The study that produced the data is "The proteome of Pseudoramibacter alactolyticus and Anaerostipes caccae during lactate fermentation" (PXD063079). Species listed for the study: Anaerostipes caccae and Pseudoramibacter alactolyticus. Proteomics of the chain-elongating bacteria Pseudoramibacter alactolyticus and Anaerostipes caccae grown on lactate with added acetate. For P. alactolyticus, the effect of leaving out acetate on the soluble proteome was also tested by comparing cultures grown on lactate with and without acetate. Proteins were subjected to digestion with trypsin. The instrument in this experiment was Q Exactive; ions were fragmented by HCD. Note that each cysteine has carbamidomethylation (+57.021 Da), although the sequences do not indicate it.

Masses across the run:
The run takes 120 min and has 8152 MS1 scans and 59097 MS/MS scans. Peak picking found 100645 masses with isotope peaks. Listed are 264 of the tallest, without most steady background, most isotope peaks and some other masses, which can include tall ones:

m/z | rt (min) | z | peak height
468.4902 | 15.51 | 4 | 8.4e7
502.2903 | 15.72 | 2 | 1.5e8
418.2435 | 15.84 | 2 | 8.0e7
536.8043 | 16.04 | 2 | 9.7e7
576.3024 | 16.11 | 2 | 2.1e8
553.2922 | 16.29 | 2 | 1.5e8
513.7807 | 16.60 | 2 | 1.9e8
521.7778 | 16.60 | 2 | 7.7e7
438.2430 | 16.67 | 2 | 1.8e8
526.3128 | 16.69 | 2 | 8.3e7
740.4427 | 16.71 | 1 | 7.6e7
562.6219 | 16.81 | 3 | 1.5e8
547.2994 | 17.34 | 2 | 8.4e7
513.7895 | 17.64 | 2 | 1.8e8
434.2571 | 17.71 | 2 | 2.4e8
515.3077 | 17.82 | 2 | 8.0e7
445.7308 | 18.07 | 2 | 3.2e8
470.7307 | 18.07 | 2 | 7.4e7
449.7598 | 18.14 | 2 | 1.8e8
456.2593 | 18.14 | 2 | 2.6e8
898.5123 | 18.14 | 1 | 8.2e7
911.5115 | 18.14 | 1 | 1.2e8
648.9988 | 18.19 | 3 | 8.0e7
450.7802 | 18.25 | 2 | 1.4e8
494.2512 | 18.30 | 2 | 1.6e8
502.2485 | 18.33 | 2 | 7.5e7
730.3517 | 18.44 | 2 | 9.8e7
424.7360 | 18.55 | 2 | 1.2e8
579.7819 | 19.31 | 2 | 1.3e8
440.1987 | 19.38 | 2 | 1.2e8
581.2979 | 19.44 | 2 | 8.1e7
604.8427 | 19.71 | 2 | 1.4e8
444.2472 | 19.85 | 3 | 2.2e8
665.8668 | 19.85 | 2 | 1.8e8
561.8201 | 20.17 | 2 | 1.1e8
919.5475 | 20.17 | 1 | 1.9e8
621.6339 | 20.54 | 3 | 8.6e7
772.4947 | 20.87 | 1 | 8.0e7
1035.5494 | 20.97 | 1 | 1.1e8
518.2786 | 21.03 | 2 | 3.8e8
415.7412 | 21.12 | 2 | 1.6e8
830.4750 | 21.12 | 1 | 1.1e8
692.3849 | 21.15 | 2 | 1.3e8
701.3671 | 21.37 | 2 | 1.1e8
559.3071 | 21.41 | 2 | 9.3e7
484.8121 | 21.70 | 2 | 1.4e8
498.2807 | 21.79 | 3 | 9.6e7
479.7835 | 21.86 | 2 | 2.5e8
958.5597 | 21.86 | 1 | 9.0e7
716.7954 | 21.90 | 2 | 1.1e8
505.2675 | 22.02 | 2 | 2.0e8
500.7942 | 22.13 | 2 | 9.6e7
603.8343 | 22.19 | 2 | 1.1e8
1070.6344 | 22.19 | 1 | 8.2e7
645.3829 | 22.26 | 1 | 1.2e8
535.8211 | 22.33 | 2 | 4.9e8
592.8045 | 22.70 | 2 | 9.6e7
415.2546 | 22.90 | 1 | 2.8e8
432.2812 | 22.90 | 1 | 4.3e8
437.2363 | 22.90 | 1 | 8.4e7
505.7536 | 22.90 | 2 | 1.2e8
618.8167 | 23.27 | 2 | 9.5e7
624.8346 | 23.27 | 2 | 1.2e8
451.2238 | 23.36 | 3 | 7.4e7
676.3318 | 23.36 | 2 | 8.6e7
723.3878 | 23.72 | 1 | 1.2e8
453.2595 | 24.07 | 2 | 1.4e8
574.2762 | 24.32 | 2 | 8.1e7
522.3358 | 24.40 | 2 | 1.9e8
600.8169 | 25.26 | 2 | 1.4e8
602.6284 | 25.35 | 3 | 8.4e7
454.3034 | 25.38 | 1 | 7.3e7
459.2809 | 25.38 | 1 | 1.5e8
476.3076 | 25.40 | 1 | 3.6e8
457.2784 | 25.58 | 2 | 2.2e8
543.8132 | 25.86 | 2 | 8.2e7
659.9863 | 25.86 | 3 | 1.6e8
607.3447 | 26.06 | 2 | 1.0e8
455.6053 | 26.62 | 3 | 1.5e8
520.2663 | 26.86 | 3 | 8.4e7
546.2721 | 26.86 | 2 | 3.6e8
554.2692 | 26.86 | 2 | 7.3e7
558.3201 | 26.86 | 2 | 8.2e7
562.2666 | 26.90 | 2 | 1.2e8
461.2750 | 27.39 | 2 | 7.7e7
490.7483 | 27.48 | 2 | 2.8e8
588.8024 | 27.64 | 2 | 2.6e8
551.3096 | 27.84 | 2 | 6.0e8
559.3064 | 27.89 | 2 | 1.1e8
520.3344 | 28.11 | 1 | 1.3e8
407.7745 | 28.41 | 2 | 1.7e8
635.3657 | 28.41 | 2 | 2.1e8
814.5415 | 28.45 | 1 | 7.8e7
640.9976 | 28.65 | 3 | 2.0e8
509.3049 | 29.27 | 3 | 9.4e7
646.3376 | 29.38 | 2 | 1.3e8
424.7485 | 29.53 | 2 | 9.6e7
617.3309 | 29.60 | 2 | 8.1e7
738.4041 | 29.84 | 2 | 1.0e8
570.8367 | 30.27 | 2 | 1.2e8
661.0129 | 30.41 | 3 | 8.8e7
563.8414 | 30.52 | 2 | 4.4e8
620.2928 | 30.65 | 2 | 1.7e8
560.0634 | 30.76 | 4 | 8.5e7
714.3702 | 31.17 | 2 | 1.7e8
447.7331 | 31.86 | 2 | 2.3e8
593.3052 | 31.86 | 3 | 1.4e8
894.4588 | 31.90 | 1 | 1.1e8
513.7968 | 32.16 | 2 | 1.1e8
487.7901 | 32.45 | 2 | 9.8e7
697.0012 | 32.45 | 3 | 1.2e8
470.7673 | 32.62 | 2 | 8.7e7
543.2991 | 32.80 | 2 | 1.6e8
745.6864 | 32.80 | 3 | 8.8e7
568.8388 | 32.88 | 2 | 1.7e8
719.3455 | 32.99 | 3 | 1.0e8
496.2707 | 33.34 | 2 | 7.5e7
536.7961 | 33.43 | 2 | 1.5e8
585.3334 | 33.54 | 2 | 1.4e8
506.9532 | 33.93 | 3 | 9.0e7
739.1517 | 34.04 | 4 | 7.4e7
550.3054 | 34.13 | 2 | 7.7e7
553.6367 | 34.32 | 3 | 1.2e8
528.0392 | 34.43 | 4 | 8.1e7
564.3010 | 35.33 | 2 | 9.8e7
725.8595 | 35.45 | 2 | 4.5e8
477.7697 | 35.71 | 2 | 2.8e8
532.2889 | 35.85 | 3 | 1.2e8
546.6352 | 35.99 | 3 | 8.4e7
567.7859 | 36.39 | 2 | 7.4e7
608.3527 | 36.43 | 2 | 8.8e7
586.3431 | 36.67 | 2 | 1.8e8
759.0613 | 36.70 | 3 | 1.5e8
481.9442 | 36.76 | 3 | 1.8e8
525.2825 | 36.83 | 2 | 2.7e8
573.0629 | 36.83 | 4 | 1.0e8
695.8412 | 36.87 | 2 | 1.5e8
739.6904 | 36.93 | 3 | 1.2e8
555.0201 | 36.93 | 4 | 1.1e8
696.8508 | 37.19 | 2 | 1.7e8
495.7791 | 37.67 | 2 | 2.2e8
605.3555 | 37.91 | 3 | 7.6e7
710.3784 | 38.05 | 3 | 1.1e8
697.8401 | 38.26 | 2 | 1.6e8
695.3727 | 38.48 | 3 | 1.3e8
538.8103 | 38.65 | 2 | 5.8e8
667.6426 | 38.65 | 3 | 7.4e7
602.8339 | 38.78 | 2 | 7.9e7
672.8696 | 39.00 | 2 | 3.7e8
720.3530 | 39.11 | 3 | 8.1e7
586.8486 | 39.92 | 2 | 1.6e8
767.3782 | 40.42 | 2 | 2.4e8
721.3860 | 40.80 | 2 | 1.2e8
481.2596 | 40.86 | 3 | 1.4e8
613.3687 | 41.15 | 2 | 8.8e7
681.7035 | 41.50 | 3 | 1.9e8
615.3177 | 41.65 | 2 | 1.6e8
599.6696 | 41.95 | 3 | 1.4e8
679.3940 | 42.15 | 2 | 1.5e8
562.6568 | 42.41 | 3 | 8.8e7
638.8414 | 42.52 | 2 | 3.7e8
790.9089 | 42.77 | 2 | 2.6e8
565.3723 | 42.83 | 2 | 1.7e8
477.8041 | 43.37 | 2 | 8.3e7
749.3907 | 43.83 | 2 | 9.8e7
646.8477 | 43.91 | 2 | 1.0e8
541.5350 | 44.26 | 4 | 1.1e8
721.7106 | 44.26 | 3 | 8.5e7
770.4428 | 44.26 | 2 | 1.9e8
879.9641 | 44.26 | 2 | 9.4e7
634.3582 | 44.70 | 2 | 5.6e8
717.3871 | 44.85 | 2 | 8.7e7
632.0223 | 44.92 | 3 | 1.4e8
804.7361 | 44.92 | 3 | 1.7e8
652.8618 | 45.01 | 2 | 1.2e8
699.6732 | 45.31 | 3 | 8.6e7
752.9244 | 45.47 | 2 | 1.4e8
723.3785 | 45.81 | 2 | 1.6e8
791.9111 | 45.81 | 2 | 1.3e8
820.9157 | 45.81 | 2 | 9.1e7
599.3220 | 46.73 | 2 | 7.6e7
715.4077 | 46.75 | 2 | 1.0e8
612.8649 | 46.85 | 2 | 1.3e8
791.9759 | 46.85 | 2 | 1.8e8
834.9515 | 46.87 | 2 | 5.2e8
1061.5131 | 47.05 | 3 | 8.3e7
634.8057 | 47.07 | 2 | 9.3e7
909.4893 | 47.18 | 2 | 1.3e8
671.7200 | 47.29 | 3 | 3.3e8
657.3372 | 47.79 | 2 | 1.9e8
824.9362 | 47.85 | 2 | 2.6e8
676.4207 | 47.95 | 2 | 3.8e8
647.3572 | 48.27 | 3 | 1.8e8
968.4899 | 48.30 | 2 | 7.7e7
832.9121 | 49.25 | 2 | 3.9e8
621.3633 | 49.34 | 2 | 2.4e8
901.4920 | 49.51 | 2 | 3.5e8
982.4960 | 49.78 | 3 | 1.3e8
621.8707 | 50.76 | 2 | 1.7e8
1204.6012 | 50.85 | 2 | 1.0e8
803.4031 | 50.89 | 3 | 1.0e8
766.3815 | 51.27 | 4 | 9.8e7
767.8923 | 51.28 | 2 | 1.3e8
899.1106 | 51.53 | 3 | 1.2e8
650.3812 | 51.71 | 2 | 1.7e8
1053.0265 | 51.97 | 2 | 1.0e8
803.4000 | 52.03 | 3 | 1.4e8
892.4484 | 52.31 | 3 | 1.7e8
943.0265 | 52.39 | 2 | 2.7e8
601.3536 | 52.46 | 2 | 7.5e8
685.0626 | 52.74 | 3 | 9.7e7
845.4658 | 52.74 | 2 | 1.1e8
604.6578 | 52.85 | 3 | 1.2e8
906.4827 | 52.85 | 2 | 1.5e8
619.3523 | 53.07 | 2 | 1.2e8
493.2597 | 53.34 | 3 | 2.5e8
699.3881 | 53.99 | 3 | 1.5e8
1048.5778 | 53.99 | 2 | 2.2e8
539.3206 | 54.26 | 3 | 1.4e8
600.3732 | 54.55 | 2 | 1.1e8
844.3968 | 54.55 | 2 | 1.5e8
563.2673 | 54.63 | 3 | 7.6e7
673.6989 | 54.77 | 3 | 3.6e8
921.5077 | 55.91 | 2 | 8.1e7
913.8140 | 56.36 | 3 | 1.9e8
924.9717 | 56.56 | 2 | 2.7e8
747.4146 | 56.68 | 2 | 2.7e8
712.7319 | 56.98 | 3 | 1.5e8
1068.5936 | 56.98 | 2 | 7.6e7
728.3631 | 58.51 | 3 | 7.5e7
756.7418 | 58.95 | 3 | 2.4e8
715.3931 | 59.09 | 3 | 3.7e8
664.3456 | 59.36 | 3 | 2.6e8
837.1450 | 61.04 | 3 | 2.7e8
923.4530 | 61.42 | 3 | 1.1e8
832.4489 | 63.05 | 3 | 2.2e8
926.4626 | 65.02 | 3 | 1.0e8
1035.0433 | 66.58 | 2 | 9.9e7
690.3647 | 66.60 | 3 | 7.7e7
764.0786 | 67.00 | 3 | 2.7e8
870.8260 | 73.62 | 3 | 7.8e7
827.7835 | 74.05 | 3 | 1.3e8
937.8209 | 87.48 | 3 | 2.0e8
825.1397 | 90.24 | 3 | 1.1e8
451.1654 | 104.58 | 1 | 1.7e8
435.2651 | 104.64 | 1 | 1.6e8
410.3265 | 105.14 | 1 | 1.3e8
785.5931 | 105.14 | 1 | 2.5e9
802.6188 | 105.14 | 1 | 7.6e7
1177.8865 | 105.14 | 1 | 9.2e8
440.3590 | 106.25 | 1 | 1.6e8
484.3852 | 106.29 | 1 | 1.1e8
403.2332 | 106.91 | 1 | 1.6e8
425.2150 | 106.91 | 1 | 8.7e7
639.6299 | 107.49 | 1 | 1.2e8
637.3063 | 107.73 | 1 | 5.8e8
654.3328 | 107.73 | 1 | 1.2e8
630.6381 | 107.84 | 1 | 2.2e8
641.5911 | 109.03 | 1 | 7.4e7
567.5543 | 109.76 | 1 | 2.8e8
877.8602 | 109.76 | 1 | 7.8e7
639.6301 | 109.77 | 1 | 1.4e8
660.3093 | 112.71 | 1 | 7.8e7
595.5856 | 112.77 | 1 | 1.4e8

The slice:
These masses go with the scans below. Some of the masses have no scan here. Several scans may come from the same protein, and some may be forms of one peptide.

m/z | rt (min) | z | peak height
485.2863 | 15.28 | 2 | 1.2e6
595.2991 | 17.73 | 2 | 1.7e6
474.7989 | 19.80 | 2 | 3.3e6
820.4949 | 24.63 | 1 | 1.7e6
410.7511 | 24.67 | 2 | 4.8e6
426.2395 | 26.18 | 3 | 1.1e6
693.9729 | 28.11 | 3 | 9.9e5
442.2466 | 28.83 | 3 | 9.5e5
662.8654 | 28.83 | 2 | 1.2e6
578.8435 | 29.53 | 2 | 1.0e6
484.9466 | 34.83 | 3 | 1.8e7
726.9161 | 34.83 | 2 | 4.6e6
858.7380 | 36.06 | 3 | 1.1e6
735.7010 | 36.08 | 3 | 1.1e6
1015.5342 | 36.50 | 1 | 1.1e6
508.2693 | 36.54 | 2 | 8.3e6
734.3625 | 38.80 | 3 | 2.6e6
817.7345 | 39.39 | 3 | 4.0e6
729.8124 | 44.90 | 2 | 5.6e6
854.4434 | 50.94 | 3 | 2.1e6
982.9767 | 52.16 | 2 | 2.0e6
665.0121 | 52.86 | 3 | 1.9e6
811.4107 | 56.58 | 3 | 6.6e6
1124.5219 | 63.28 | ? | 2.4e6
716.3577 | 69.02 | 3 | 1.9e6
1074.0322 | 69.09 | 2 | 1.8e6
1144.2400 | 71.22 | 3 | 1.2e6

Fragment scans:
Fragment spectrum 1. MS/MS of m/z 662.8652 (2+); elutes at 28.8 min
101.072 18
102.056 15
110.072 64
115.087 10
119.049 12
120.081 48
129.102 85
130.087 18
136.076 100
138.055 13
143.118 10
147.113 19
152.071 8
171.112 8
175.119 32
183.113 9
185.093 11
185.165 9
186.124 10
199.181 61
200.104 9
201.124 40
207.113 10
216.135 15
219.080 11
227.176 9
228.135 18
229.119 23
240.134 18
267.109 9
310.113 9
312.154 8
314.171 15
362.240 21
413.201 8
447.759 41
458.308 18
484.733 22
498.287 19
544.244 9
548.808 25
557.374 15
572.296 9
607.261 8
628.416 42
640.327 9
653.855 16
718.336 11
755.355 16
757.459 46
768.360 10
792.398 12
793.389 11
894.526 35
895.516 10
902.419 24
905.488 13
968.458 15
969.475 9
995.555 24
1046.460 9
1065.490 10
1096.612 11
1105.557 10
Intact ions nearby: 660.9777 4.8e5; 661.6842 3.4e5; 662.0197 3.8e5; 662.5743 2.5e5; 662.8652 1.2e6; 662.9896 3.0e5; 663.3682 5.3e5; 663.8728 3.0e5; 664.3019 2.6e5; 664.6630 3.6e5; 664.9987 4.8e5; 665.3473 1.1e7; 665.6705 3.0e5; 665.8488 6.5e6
Potential peptides:
  DLTTHEAVGLIR (confident)
Protein: PHP domain protein (ANACAC_00847, B0MBC0, Anaerostipes caccae)
Explained peaks: 102.056: immonium E; 110.072: immonium H; 175.119: y1; 201.124: a2; 228.135: int AVG; 229.119: b2; 312.154: b3-18; 413.201: b4-18; 447.759: y8^2; 458.308: y4; 498.287: y9^2; 548.808: y10^2; 557.374: y5; 628.416: y6; 653.855: parent-18^2; 757.459: y7; 768.360: b7; 894.526: y8; 995.555: y9; 1096.612: y10

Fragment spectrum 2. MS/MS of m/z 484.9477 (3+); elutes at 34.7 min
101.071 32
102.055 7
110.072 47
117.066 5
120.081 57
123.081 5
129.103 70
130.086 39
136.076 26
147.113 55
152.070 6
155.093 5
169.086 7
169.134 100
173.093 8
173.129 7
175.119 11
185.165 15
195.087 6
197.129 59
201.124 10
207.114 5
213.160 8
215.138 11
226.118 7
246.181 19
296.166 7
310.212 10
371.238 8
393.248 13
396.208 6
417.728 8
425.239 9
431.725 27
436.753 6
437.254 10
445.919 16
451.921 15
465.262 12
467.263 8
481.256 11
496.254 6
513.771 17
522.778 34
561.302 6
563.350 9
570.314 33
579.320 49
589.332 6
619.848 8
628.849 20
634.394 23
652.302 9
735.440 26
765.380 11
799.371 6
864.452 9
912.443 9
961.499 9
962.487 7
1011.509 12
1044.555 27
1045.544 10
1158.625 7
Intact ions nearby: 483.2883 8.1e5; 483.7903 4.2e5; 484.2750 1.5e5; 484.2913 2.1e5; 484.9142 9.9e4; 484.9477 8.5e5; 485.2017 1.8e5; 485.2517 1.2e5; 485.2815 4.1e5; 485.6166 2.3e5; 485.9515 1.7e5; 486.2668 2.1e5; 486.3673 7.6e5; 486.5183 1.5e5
Potential peptides:
  VPVLDGHTAAVFVK (confident)
Protein: Aspartate-semialdehyde dehydrogenase (asd, E6MK27, Pseudoramibacter alactolyticus)
Explained peaks: 110.072: immonium H; 120.081: immonium F; 129.103: y1-18; 130.086: y1-17; 147.113: y1; 169.134: a2; 173.093: int TA; 185.165: int VL-28; 195.087: int GH; 197.129: b2; 213.160: int VL; 246.181: y2; 310.212: int PVL; 393.248: y3; 425.239: int PVLD; 436.753: y8^2; 451.921: y13^3; 465.262: y9^2; 481.256: b10^2; 513.771: y10-18^2; 522.778: y10^2; 563.350: y5; 570.314: y11-18^2; 579.320: y11^2; 619.848: y12-18^2; 628.849: y12^2; 634.394: y6; 735.440: y7; 961.499: b10; 1044.555: y10

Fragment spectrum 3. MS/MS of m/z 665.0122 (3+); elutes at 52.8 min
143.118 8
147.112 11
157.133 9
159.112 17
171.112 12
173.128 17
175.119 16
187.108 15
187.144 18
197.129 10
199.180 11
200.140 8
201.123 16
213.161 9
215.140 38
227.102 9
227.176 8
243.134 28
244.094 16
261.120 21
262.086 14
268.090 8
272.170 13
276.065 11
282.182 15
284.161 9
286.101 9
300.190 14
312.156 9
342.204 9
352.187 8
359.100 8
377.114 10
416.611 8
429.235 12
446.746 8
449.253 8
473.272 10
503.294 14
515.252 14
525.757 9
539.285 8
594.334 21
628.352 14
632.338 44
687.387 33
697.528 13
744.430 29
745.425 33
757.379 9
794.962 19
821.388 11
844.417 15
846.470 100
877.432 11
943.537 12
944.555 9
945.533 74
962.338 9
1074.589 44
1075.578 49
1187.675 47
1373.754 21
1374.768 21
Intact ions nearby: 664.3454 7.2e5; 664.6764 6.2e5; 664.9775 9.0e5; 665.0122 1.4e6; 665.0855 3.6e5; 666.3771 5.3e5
Potential peptides:
  GADCTISVLEVTLEEAKR as its M+2 isotope (confident)
Protein: Glucose-1-phosphate adenylyltransferase (glgC, B0M9W0, Anaerostipes caccae)
Explained peaks: 159.112: int SV-28; 173.128: int IS-28; 175.119: y1; 187.108: int SV; 187.144: int TI-28; 197.129: int TI-18; 200.140: int AK; 201.123: int IS; 213.161: int VL; 215.140: int TI; 243.134: int LE; 244.094: b3; 262.086: int CT; 276.065: int DC; 282.182: int ISV-18; 300.190: int ISV; 342.204: int VLE; 359.100: int DCT-18; 377.114: int DCT; 429.235: int SVLE; 473.272: y8^2; 503.294: y4; 594.334: y10^2; 632.338: y5; 687.387: y12^2; 745.425: y6; 846.470: y7; 945.533: y8; 1074.589: y9; 1187.675: y10; 1373.754: y12; 1374.768: y12+i

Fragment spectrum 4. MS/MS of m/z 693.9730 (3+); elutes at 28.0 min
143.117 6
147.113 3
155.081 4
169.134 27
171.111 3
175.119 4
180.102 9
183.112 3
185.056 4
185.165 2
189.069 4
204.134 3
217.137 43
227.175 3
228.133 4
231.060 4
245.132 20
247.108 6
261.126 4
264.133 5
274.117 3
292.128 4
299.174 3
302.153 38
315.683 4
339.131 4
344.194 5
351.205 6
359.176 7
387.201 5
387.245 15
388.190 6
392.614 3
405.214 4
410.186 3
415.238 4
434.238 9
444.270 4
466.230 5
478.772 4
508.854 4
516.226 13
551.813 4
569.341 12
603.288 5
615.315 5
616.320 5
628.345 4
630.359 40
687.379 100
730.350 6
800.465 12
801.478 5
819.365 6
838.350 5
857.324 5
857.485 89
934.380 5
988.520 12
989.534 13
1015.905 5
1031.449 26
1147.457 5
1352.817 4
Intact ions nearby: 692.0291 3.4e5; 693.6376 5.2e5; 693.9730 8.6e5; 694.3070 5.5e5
Potential peptides:
  QYLIDDANDPDSEHDFGK as its M+1 isotope (probable)
Protein: Glucose-1-phosphate adenylyltransferase (glgC, B0M9W0, Anaerostipes caccae)
Explained peaks: 147.113: y1; 204.134: y2; 264.133: a2; 274.117: b2-18; 292.128: b2; 302.153: y5^2; 351.205: y3; 387.201: b3-18; 388.190: b3-17; 405.214: b3; 410.186: y7^2; 466.230: y4; 516.226: y9^2; 603.288: y5; 615.315: b5-18; 616.320: b5-18+i; 730.350: b6-18; 819.365: y7; 934.380: y8; 1031.449: y9

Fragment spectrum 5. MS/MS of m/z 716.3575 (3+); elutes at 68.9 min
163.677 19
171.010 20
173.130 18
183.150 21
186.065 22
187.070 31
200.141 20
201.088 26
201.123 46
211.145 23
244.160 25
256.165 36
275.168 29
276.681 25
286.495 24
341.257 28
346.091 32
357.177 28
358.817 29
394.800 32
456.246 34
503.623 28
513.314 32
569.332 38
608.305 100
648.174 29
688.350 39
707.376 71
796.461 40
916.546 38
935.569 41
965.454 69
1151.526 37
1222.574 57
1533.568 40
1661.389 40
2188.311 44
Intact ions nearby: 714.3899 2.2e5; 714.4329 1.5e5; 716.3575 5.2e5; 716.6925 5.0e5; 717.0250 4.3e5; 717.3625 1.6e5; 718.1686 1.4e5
Potential peptides:
  IAAIAENIEADAEEVFDAAGK (probable)
Protein: Dihydropyrimidinase (hydA, B0MHJ3, Anaerostipes caccae)
Explained peaks: 256.165: b3; 357.177: int ENI; 569.332: b6; 608.305: y6; 707.376: y7; 796.461: b8; 965.454: y9; 1151.526: y11; 1222.574: y12

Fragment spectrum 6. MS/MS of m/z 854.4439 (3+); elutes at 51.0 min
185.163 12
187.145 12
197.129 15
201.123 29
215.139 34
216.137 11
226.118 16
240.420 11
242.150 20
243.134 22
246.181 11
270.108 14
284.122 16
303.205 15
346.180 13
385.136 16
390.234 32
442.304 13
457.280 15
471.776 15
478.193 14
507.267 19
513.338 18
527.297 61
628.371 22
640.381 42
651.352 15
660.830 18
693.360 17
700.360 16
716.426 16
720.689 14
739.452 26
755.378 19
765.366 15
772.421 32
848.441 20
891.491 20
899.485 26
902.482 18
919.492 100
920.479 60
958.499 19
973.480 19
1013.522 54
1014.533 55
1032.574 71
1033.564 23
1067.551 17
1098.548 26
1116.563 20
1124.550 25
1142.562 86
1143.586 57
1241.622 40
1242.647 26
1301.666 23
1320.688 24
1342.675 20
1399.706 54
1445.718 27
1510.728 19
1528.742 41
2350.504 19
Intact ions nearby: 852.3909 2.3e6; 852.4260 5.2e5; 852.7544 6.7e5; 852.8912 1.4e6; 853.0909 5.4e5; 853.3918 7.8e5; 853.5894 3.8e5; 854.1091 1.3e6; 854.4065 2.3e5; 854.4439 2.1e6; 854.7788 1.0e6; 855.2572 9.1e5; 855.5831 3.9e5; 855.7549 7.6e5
Potential peptides:
  KSIIADGSFIEGTVENCVIHSGVK as its M+1 isotope (confident)
Protein: Glucose-1-phosphate adenylyltransferase (glgC, B0M9W0, Anaerostipes caccae)
Explained peaks: 201.123: int SI; 215.139: int IE-28; 216.137: b2; 243.134: int IE; 246.181: y2; 303.205: y3; 390.234: y4; 442.304: b4; 507.267: y9^2; 513.338: b5; 527.297: y5; 628.371: b6; 640.381: y6; 651.352: b13-18^2; 700.360: y13^2; 739.452: y7; 772.421: b8; 848.441: parent-17^3; 891.491: a9; 899.485: y8; 919.492: b9; 1013.522: y9; 1014.533: y9+i; 1032.574: b10; 1116.563: y21^2; 1124.550: y10-18; 1142.562: y10; 1143.586: b11-18; 1241.622: y11; 1301.666: b13-18; 1342.675: y12; 1399.706: y13; 1510.728: y14-18; 1528.742: y14

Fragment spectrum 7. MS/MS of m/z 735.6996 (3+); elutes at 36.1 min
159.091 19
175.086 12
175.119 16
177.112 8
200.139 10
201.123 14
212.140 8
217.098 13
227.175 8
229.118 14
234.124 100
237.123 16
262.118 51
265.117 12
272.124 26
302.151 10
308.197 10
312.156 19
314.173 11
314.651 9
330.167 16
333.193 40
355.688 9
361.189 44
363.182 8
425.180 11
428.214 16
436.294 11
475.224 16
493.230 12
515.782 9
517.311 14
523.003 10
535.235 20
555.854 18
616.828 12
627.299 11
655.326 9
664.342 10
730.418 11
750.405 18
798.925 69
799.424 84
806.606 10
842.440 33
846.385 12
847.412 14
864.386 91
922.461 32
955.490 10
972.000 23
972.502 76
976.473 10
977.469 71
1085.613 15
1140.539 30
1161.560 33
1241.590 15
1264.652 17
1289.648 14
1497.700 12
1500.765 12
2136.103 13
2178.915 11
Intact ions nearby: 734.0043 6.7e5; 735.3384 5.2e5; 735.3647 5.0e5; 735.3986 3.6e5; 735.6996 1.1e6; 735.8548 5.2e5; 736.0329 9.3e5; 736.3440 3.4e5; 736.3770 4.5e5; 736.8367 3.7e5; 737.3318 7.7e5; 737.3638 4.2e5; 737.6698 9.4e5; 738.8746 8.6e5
Potential peptides:
  NFVCSPPIKGQESQDALWK as its M+1 isotope (confident)
Protein: Dihydropyrimidinase (hydA, B0MHJ3, Anaerostipes caccae)
Explained peaks: 159.091: immonium W; 234.124: a2; 262.118: b2; 308.197: int PPI; 333.193: y2; 361.189: b3; 428.214: int QDAL; 436.294: int PPIK; 517.311: y4; 750.405: y13^2; 798.925: y14^2; 799.424: y14^2+i; 842.440: y15^2; 922.461: y16^2; 972.000: y17^2; 972.502: y17^2+i; 976.473: y8; 977.469: y8+i; 1161.560: y10; 1289.648: y11

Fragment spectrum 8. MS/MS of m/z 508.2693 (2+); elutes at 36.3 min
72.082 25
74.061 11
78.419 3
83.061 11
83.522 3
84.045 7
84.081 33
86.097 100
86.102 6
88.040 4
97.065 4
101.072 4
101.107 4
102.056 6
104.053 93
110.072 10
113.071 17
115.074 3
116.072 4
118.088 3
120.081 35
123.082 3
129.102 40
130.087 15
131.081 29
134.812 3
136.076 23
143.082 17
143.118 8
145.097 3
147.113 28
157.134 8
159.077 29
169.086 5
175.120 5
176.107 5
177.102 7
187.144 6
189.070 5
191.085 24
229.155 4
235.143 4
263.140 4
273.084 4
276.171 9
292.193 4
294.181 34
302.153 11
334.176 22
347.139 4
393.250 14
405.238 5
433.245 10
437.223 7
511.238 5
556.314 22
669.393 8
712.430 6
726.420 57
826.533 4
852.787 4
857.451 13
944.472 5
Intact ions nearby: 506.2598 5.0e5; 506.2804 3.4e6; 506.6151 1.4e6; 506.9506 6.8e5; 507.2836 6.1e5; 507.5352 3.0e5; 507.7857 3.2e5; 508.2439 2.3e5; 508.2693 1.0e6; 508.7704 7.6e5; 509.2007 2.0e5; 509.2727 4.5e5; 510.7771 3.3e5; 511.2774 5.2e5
Potential peptides:
  ASMGIYVFK (confident)
Protein: Glucose-1-phosphate adenylyltransferase (glgC, B0M9W0, Anaerostipes caccae)
Explained peaks: 72.082: immonium V; 84.081: immonium K-17; 86.097: immonium L/I; 101.107: immonium K; 104.053: immonium M; 120.081: immonium F; 129.102: y1-18; 130.087: y1-17; 131.081: a2; 136.076: immonium Y; 147.113: y1; 159.077: b2; 189.070: int MG; 235.143: int YV-28; 263.140: int YV; 276.171: y2-18; 294.181: y2; 302.153: int MGI; 334.176: int GIY; 347.139: b4; 393.250: y3; 433.245: int GIYV; 556.314: y4; 669.393: y5; 726.420: y6; 857.451: y7

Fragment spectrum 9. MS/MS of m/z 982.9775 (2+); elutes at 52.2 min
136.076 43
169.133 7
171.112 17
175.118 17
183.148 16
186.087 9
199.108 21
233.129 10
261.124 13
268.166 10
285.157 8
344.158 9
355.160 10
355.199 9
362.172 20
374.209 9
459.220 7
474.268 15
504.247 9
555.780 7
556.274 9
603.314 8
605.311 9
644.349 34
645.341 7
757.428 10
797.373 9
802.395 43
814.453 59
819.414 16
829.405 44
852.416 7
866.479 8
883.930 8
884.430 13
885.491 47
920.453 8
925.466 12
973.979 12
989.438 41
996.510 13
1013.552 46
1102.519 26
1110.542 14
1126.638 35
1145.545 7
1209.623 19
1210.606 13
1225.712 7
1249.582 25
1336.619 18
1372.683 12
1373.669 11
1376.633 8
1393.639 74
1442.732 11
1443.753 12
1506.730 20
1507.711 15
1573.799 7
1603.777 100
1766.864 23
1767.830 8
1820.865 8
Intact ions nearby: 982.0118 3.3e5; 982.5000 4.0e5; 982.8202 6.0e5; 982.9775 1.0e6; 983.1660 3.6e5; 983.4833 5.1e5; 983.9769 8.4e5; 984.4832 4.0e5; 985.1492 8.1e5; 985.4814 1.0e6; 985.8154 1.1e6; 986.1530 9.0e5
Potential peptides:
  TPYPIGSFLCPEEGLER (confident)
Protein: PHP domain protein (ANACAC_00847, B0MBC0, Anaerostipes caccae)
Explained peaks: 136.076: immonium Y; 171.112: a2; 175.118: y1; 199.108: b2; 233.129: int PY-28; 261.124: int PY; 268.166: int PIG; 344.158: b3-18; 355.199: int PIGS; 362.172: b3; 374.209: int YPI; 459.220: b4; 474.268: y4; 603.314: y5; 802.395: y14^2; 829.405: y7; 883.930: y15^2; 884.430: y15^2+i; 973.979: parent-18^2; 989.438: y8; 1102.519: y9; 1249.582: y10; 1336.619: y11; 1376.633: y12-17; 1393.639: y12; 1506.730: y13; 1603.777: y14; 1766.864: y15

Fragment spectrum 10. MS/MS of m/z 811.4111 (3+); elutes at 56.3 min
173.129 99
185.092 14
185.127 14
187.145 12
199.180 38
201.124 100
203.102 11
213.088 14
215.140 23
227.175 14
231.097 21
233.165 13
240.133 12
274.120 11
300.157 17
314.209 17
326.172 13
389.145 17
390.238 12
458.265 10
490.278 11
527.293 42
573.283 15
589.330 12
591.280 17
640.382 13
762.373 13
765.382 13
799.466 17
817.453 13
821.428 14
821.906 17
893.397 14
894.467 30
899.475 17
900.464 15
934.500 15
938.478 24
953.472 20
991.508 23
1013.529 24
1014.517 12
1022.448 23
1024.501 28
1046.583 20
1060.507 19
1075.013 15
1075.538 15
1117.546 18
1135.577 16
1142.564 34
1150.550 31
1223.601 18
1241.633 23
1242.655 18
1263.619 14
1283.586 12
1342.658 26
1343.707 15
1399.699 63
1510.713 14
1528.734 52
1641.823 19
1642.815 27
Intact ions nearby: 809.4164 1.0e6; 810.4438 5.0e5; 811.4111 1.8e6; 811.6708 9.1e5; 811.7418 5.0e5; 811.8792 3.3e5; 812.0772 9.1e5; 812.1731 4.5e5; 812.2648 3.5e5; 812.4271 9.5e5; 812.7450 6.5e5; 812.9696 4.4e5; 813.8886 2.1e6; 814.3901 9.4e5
Potential peptides:
  SIIADGSFIEGTVENCVIHSGVK (confident)
Protein: Glucose-1-phosphate adenylyltransferase (glgC, B0M9W0, Anaerostipes caccae)
Explained peaks: 173.129: a2; 185.127: int IA; 199.180: int II-28; 201.124: b2; 227.175: int II; 300.157: int IAD; 314.209: b3; 390.238: y4; 527.293: y5; 640.382: y6; 821.428: y15^2; 899.475: y8; 938.478: y17^2; 1013.529: y9; 1024.501: y19^2; 1142.564: y10; 1223.601: y11-18; 1241.633: y11; 1342.658: y12; 1399.699: y13; 1510.713: y14-18; 1528.734: y14; 1641.823: y15; 1642.815: y15+i

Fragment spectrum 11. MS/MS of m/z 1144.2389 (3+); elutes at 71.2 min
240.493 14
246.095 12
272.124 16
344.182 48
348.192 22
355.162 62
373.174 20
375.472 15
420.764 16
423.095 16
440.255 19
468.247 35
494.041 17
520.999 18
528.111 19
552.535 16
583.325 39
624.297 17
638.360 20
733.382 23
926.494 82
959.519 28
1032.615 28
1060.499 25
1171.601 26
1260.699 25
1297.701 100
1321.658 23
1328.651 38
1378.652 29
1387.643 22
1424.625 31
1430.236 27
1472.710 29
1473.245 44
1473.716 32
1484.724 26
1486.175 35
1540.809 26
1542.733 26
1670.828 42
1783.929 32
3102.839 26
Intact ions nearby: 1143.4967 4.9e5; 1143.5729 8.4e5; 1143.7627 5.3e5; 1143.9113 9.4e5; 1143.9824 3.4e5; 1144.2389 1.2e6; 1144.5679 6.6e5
Potential peptides:
  DVGTISSLWEANMELLEENPQLNLNDDKLK as its M+2 isotope (possible)
  DVGTISSLWEANMELLEEN(deam)PQLNLNDDKLK as its M+1 isotope (unlikely)
The 1 Da shift has two readings: isotope or deamidation.
Protein: Glucose-1-phosphate adenylyltransferase (glgC, B0M9W0, Anaerostipes caccae), if the peptide is right
Explained peaks (first sequence): 272.124: b3; 355.162: b4-18; 373.174: b4; 468.247: b5-18; 959.519: y8; 1297.701: y11; 1328.651: y22^2; 1387.643: b13-17; 1540.809: y13

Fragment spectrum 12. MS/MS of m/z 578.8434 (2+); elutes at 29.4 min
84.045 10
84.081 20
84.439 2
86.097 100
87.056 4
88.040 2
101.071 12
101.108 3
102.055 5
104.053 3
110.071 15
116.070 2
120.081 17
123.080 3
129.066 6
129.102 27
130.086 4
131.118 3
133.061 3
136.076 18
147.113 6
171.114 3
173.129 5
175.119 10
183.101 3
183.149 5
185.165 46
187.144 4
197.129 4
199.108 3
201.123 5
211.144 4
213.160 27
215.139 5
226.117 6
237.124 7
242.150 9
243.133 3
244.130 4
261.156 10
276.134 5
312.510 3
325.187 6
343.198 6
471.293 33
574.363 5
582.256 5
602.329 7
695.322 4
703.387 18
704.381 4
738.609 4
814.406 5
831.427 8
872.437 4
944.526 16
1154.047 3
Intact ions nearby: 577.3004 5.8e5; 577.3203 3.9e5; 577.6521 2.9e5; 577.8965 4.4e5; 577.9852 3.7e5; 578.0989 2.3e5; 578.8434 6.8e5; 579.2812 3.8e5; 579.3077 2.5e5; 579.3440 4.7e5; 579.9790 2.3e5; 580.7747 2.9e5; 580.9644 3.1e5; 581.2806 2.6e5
Potential peptides:
  IVLQTMPINK (confident)
Protein: TIGR00266 family protein (HMP0721_0208, E6MDX5, Pseudoramibacter alactolyticus)
Explained peaks: 84.045: immonium Q-17; 84.081: immonium K-17; 86.097: immonium L/I; 87.056: immonium N; 101.071: immonium Q; 101.108: immonium K; 104.053: immonium M; 129.102: y1-18; 130.086: y1-17; 147.113: y1; 183.149: int PI-28; 185.165: a2; 211.144: int PI; 213.160: b2; 242.150: int LQ; 244.130: y2-17; 261.156: y2; 325.187: int PIN; 343.198: int LQT; 471.293: y4; 602.329: y5; 703.387: y6; 814.406: y7-17; 944.526: y8

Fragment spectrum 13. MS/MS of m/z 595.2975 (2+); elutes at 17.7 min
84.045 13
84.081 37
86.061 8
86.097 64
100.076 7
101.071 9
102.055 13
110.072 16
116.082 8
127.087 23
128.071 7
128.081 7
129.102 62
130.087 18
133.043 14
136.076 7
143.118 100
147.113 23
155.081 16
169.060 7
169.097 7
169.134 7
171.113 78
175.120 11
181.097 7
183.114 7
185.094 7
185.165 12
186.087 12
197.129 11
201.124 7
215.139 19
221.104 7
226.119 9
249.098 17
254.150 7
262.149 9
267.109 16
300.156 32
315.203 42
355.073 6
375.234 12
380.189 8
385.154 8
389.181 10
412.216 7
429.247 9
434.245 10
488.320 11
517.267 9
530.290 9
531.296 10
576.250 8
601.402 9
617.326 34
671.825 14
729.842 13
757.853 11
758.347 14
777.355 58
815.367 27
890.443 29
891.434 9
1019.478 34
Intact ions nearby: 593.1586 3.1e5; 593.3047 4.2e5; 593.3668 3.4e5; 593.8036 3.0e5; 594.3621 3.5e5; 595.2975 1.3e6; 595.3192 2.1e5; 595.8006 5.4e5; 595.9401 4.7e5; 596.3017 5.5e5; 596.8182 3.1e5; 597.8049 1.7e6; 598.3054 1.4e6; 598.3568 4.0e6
Potential peptides:
  AVELCSTNPAK (confident)
Protein: Dihydropyrimidinase (hydA, B0MHJ3, Anaerostipes caccae)
Explained peaks: 84.045: immonium E-18; 84.081: immonium K-17; 86.097: immonium L/I; 102.055: immonium E; 129.102: y1-18; 130.087: y1-17; 133.043: immonium C(cam); 143.118: a2; 147.113: y1; 169.097: int PA; 171.113: b2; 201.124: y2-17; 300.156: b3; 315.203: y3; 389.181: y7^2; 412.216: y4-17; 429.247: y4; 530.290: y5; 617.326: y6; 777.355: y7; 890.443: y8; 1019.478: y9

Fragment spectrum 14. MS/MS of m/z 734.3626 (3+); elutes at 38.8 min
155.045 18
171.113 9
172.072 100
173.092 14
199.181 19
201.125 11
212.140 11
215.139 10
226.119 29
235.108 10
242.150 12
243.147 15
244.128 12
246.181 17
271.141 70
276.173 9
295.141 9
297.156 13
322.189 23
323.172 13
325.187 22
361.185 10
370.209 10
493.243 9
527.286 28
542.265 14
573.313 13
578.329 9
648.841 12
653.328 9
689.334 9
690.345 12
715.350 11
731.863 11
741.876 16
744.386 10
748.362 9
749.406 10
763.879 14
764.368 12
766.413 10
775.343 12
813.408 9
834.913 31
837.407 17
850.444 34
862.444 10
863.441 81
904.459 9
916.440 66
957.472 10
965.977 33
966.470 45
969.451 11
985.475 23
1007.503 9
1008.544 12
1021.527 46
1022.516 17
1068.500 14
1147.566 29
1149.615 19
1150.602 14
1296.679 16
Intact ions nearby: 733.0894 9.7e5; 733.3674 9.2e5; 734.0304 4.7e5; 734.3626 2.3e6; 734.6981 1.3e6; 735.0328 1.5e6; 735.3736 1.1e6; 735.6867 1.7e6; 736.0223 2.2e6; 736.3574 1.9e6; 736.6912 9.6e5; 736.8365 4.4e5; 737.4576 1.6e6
Potential peptides:
  GNVVYADGEFKGTPGMGQFVK (confident)
Protein: Dihydropyrimidinase (hydA, B0MHJ3, Anaerostipes caccae)
Explained peaks: 155.045: b2-17; 172.072: b2; 235.108: int YA; 243.147: a3; 246.181: y2; 271.141: b3; 276.173: int FK; 370.209: b4; 578.329: y5; 648.841: y12^2; 741.876: y14^2; 834.913: y16^2; 863.441: y8; 916.440: y17^2; 957.472: y18-17^2; 965.977: y18^2; 969.451: b19-18^2; 1021.527: y10; 1149.615: y11; 1296.679: y12

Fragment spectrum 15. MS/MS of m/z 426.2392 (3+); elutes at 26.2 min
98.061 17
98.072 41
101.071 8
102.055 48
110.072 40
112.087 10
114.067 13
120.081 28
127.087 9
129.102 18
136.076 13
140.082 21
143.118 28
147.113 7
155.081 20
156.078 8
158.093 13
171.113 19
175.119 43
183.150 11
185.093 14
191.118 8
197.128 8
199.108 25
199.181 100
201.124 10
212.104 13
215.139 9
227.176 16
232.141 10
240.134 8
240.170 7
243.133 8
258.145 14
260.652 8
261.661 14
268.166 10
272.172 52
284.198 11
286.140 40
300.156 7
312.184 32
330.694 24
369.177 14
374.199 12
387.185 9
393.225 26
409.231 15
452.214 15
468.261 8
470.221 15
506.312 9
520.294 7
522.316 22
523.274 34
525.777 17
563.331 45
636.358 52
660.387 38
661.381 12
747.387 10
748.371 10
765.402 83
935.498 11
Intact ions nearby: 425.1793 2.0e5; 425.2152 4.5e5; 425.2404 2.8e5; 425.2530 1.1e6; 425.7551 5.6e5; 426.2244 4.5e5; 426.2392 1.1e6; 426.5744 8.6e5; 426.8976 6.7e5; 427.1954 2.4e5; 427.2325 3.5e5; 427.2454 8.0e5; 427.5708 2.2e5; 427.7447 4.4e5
Potential peptides:
  LIDGIELNHPR (confident)
Protein: PHP domain protein (ANACAC_00847, B0MBC0, Anaerostipes caccae)
Explained peaks: 102.055: immonium E; 110.072: immonium H; 112.087: immonium R-17; 158.093: y1-17; 175.119: y1; 199.181: a2; 227.176: b2; 272.172: y2; 286.140: int IDG; 300.156: int GIE; 374.199: y6-18^2; 409.231: y3; 468.261: y8^2; 523.274: y4; 636.358: y5; 747.387: y6-18; 748.371: y6-17; 765.402: y6

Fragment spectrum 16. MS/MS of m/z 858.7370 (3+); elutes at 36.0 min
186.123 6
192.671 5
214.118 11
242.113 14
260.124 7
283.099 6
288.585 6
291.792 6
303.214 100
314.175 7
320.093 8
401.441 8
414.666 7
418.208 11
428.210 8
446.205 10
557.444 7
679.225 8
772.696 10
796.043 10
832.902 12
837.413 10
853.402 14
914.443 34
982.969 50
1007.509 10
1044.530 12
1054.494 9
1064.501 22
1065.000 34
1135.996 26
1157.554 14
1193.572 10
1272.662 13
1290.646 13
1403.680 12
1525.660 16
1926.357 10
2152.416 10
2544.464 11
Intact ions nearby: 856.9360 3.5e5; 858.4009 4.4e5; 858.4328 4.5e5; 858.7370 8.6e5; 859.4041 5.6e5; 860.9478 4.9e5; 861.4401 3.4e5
Potential peptides:
  TSAWYHYMSRPEFVEAEADKR as its M+1 isotope (probable)
Protein: Dihydropyrimidinase (hydA, B0MHJ3, Anaerostipes caccae)
Explained peaks: 242.113: b3-18; 260.124: b3; 303.214: y2; 418.208: a4; 446.205: b4; 832.902: y14^2; 914.443: y15^2; 982.969: y16^2; 1064.501: y17^2; 1065.000: y17^2+i; 1135.996: b19^2; 1157.554: y18^2; 1193.572: y10; 1290.646: y11

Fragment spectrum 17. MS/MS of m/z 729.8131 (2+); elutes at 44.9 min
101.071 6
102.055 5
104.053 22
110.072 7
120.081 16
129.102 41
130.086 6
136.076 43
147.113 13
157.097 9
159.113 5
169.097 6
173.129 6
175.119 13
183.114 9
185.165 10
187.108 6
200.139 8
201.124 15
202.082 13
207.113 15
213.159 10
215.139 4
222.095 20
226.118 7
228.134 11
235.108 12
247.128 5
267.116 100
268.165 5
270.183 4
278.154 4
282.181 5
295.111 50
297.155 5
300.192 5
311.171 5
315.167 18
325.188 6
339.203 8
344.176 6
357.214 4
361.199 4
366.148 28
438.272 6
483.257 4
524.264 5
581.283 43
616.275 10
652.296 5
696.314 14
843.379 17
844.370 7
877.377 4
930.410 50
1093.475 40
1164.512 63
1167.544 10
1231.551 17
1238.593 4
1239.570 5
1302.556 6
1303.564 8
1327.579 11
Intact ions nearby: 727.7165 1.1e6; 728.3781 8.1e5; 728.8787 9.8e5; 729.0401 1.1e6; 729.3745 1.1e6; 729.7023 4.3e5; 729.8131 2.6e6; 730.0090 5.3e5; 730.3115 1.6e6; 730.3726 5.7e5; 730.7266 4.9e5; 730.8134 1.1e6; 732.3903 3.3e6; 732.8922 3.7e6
Potential peptides:
  MYAYSFDGYWR (confident)
Protein: Glucose-1-phosphate adenylyltransferase (glgC, B0M9W0, Anaerostipes caccae)
Explained peaks: 104.053: immonium M; 120.081: immonium F; 136.076: immonium Y; 175.119: y1; 207.113: int YA-28; 235.108: int YA; 267.116: a2; 295.111: b2; 344.176: y2-17; 361.199: y2; 366.148: b3; 524.264: y3; 581.283: y4; 696.314: y5; 843.379: y6; 930.410: y7; 1093.475: y8; 1164.512: y9; 1327.579: y10

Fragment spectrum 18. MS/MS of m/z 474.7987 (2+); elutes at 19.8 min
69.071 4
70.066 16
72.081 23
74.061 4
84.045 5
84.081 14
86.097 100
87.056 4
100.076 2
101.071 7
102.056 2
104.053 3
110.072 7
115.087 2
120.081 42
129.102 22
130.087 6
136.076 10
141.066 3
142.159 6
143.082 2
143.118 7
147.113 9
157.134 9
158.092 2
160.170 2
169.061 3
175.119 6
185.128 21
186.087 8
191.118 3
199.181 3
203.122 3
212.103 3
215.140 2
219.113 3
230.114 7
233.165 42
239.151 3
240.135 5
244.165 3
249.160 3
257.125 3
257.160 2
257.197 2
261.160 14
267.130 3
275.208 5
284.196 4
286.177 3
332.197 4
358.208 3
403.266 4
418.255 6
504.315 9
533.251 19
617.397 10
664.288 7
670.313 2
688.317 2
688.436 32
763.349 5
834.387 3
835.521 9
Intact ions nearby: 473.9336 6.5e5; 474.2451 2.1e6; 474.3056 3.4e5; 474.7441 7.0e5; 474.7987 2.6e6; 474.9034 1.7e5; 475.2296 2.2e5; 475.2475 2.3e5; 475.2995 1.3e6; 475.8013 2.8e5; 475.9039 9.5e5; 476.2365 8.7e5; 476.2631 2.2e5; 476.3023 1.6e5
Potential peptides:
  LFALTQKK (confident)
Protein: Glucose-1-phosphate adenylyltransferase (glgC, B0M9W0, Anaerostipes caccae)
Explained peaks: 74.061: immonium T; 84.045: immonium Q-17; 84.081: immonium K-17; 86.097: immonium L/I; 101.071: immonium Q; 120.081: immonium F; 129.102: y1-18; 130.087: y1-17; 147.113: y1; 157.134: int AL-28; 185.128: int AL; 191.118: int FA-28; 212.103: int TQ-18; 215.140: int LT; 219.113: int FA; 230.114: int TQ; 233.165: a2; 257.160: int QK; 257.197: y2-18; 261.160: b2; 275.208: y2; 286.177: int ALT; 332.197: b3; 358.208: int TQK; 403.266: y3; 418.255: y7^2; 504.315: y4; 617.397: y5; 688.436: y6

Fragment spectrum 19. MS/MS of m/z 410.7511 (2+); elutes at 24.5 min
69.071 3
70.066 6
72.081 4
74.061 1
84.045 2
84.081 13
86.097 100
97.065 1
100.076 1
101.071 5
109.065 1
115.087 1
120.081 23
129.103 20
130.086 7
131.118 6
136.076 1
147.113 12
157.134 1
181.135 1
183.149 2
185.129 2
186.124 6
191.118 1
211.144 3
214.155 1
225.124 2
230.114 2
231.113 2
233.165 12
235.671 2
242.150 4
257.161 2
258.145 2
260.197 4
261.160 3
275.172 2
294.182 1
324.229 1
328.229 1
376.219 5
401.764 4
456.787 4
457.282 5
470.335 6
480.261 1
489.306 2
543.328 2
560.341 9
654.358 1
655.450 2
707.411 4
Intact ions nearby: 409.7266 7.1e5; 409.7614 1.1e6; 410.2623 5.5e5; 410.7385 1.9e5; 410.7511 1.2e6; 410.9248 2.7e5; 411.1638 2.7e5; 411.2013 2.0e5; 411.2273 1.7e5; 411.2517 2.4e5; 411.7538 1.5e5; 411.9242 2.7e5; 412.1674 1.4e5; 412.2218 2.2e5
Relative to scan 18, the neutral mass is about 128.10 Da lighter. Shared peaks include scan 18's b2 and y1. Shifted by that mass: scan 18's y3 to 275.172 (y2 here), y4 to 376.219 (y3 here), y5 to 489.306 (y4 here), y6 to 560.341 (y5 here).
Potential peptides:
  LFALTQK (confident)
Protein: Glucose-1-phosphate adenylyltransferase (glgC, B0M9W0, Anaerostipes caccae)
Explained peaks: 74.061: immonium T; 84.045: immonium Q-17; 84.081: immonium K-17; 86.097: immonium L/I; 101.071: immonium Q; 120.081: immonium F; 129.103: y1-18; 130.086: y1-17; 147.113: y1; 157.134: int AL-28; 185.129: int AL; 230.114: int TQ; 233.165: a2; 257.161: y2-18; 258.145: y2-17; 261.160: b2; 275.172: y2; 376.219: y3; 489.306: y4; 560.341: y5; 707.411: y6

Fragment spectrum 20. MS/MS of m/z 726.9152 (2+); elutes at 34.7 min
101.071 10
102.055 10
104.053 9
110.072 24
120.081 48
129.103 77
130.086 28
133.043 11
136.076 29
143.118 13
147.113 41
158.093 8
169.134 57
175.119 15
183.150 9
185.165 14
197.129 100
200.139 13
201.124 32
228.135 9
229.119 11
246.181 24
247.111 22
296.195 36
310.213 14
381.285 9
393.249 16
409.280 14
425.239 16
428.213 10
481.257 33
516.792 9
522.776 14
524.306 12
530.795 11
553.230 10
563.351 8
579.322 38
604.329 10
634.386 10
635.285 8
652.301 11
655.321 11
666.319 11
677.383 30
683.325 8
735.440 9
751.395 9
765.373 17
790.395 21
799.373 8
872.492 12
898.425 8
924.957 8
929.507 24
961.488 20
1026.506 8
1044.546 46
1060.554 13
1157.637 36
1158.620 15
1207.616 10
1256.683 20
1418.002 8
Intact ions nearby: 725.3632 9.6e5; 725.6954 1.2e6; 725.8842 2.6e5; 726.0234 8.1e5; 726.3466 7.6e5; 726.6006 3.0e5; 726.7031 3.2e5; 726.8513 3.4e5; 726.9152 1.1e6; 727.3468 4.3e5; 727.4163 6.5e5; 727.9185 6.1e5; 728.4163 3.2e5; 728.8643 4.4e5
Same neutral mass as scan 2, in a different charge state and at about the same time. Recurring here: that scan's y2, y3, y5, y6, y7, y10, y10^2 and y11^2.
Potential peptides:
  VPVLDGHTAAVFVK (confident)
Protein: Aspartate-semialdehyde dehydrogenase (asd, E6MK27, Pseudoramibacter alactolyticus)
Explained peaks: 110.072: immonium H; 120.081: immonium F; 129.103: y1-18; 130.086: y1-17; 147.113: y1; 169.134: a2; 197.129: b2; 201.124: int LD-28; 229.119: int LD; 246.181: y2; 296.195: b3; 310.213: int PVL; 381.285: a4; 393.249: y3; 409.280: b4; 425.239: int PVLD; 481.257: b10^2; 522.776: y10^2; 524.306: b5; 530.795: b11^2; 563.351: y5; 579.322: y11^2; 604.329: b12^2; 634.386: y6; 677.383: y13^2; 735.440: y7; 872.492: y8; 929.507: y9; 1044.546: y10; 1157.637: y11; 1256.683: y12

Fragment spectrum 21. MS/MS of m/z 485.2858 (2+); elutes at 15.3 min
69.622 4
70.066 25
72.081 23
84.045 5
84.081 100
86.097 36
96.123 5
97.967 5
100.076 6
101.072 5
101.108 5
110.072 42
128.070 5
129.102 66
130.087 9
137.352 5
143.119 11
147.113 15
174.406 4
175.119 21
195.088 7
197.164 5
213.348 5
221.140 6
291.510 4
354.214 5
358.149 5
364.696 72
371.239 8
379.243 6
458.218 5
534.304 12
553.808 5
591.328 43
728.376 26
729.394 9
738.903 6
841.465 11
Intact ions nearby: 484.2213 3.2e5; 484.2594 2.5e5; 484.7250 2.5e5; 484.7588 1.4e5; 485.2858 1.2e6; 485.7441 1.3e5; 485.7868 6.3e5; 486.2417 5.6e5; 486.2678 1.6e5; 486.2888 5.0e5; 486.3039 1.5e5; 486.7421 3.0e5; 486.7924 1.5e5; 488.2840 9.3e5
Potential peptides:
  KLHGYPVR (confident)
Protein: Dihydropyrimidinase (hydA, B0MHJ3, Anaerostipes caccae)
Explained peaks: 70.066: immonium P; 72.081: immonium V; 84.081: immonium K-17; 86.097: immonium L/I; 101.108: a1; 110.072: immonium H; 175.119: y1; 195.088: int HG; 354.214: y3-17; 358.149: int HGY; 364.696: y6^2; 371.239: y3; 379.243: b3; 534.304: y4; 591.328: y5; 728.376: y6; 841.465: y7

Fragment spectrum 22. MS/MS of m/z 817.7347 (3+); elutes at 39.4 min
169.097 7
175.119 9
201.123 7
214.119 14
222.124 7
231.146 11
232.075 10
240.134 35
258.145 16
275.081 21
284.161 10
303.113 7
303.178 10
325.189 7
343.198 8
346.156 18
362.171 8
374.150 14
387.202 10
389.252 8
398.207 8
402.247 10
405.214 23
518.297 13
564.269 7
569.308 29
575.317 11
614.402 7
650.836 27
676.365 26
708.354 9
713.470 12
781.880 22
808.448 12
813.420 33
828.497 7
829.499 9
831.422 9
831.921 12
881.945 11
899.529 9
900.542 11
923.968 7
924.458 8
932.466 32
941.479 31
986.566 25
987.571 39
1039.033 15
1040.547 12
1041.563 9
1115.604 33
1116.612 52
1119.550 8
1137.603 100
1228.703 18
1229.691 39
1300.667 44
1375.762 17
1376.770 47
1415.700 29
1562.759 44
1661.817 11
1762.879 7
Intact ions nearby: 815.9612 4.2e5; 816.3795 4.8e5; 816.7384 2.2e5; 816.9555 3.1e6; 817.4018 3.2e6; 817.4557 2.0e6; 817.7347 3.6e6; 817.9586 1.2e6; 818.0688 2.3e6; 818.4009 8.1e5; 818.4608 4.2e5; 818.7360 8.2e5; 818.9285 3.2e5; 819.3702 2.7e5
Potential peptides:
  AAACGGVTTVFDYPVQHTGETIR as its M+1 isotope (confident)
Protein: Dihydropyrimidinase (hydA, B0MHJ3, Anaerostipes caccae)
Explained peaks: 175.119: y1; 201.123: int VT; 214.119: b3; 232.075: int AC; 240.134: int GVT-18; 258.145: int GVT; 275.081: int CGG; 303.113: int AAC; 325.189: int PVQ; 346.156: a4; 362.171: int VFD; 374.150: b4; 389.252: y3; 398.207: y7-18^2; 518.297: y4; 569.308: y10^2; 575.317: y5; 650.836: y11^2; 676.365: y6; 708.354: y12^2; 781.880: y13^2; 813.420: y7; 831.422: y14^2; 831.921: y14^2+i; 881.945: y15^2; 923.968: y16-17^2; 924.458: y8-17; 932.466: y16^2; 941.479: y8; 1039.033: y19^2; 1040.547: y9; 1137.603: y10; 1300.667: y11; 1415.700: y12; 1562.759: y13; 1661.817: y14; 1762.879: y15

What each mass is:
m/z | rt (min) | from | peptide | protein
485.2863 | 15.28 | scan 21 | KLHGYPVR | hydA
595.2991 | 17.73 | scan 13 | AVELCSTNPAK | hydA
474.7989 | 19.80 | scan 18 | LFALTQKK | glgC
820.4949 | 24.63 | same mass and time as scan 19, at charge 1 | LFALTQK | glgC
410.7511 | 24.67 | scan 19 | LFALTQK | glgC
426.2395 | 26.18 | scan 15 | LIDGIELNHPR | PHP domain protein (B0MBC0)
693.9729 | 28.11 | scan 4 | QYLIDDANDPDSEHDFGK as its M+1 isotope | glgC
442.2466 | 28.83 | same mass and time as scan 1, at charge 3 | DLTTHEAVGLIR | PHP domain protein (B0MBC0)
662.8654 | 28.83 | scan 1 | DLTTHEAVGLIR | PHP domain protein (B0MBC0)
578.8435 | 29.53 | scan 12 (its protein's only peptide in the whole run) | IVLQTMPINK | TIGR00266 family protein (E6MDX5) (rests on one peptide)
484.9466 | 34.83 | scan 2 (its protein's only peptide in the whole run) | VPVLDGHTAAVFVK | asd (rests on one peptide)
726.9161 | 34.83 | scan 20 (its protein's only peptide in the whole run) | VPVLDGHTAAVFVK | asd (rests on one peptide)
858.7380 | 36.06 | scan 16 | TSAWYHYMSRPEFVEAEADKR as its M+1 isotope | hydA
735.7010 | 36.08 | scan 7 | NFVCSPPIKGQESQDALWK as its M+1 isotope | hydA
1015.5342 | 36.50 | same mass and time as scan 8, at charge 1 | ASMGIYVFK | glgC
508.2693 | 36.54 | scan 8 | ASMGIYVFK | glgC
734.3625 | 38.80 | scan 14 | GNVVYADGEFKGTPGMGQFVK | hydA
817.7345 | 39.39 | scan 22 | AAACGGVTTVFDYPVQHTGETIR as its M+1 isotope | hydA
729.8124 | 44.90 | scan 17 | MYAYSFDGYWR | glgC
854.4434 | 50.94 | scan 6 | KSIIADGSFIEGTVENCVIHSGVK as its M+1 isotope | glgC
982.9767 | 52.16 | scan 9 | TPYPIGSFLCPEEGLER | PHP domain protein (B0MBC0)
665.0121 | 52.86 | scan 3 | GADCTISVLEVTLEEAKR as its M+2 isotope | glgC
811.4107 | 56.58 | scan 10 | SIIADGSFIEGTVENCVIHSGVK | glgC
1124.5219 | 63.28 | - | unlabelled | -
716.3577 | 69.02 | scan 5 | IAAIAENIEADAEEVFDAAGK | hydA
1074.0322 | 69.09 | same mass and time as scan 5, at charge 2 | IAAIAENIEADAEEVFDAAGK | hydA
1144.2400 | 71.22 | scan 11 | DVGTISSLWEANMELLEENPQLNLNDDKLK as its M+2 isotope (only a guess) | glgC, if the peptide is right

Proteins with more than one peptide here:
- Scans 1, 9 and 15: 3 peptides of PHP domain protein (ANACAC_00847, B0MBC0, Anaerostipes caccae). These scans cover residues 170-181, 209-219 and 252-268 of its 301 residues.
- Scans 3, 4, 6, 8, 10, 17, 18 and 19: 8 peptides of Glucose-1-phosphate adenylyltransferase (glgC, B0M9W0, Anaerostipes caccae). These scans cover residues 20-27, 147-164, 191-199, 205-222, 235-245 and 296-319 of its 394 residues. Scan 11 may belong here too.
- Scans 5, 7, 13, 14, 16, 21 and 22: 7 peptides of Dihydropyrimidinase (hydA, B0MHJ3, Anaerostipes caccae). These scans cover residues 31-51, 83-105, 207-227, 286-304, 364-374, 421-428 and 433-453 of its 460 residues.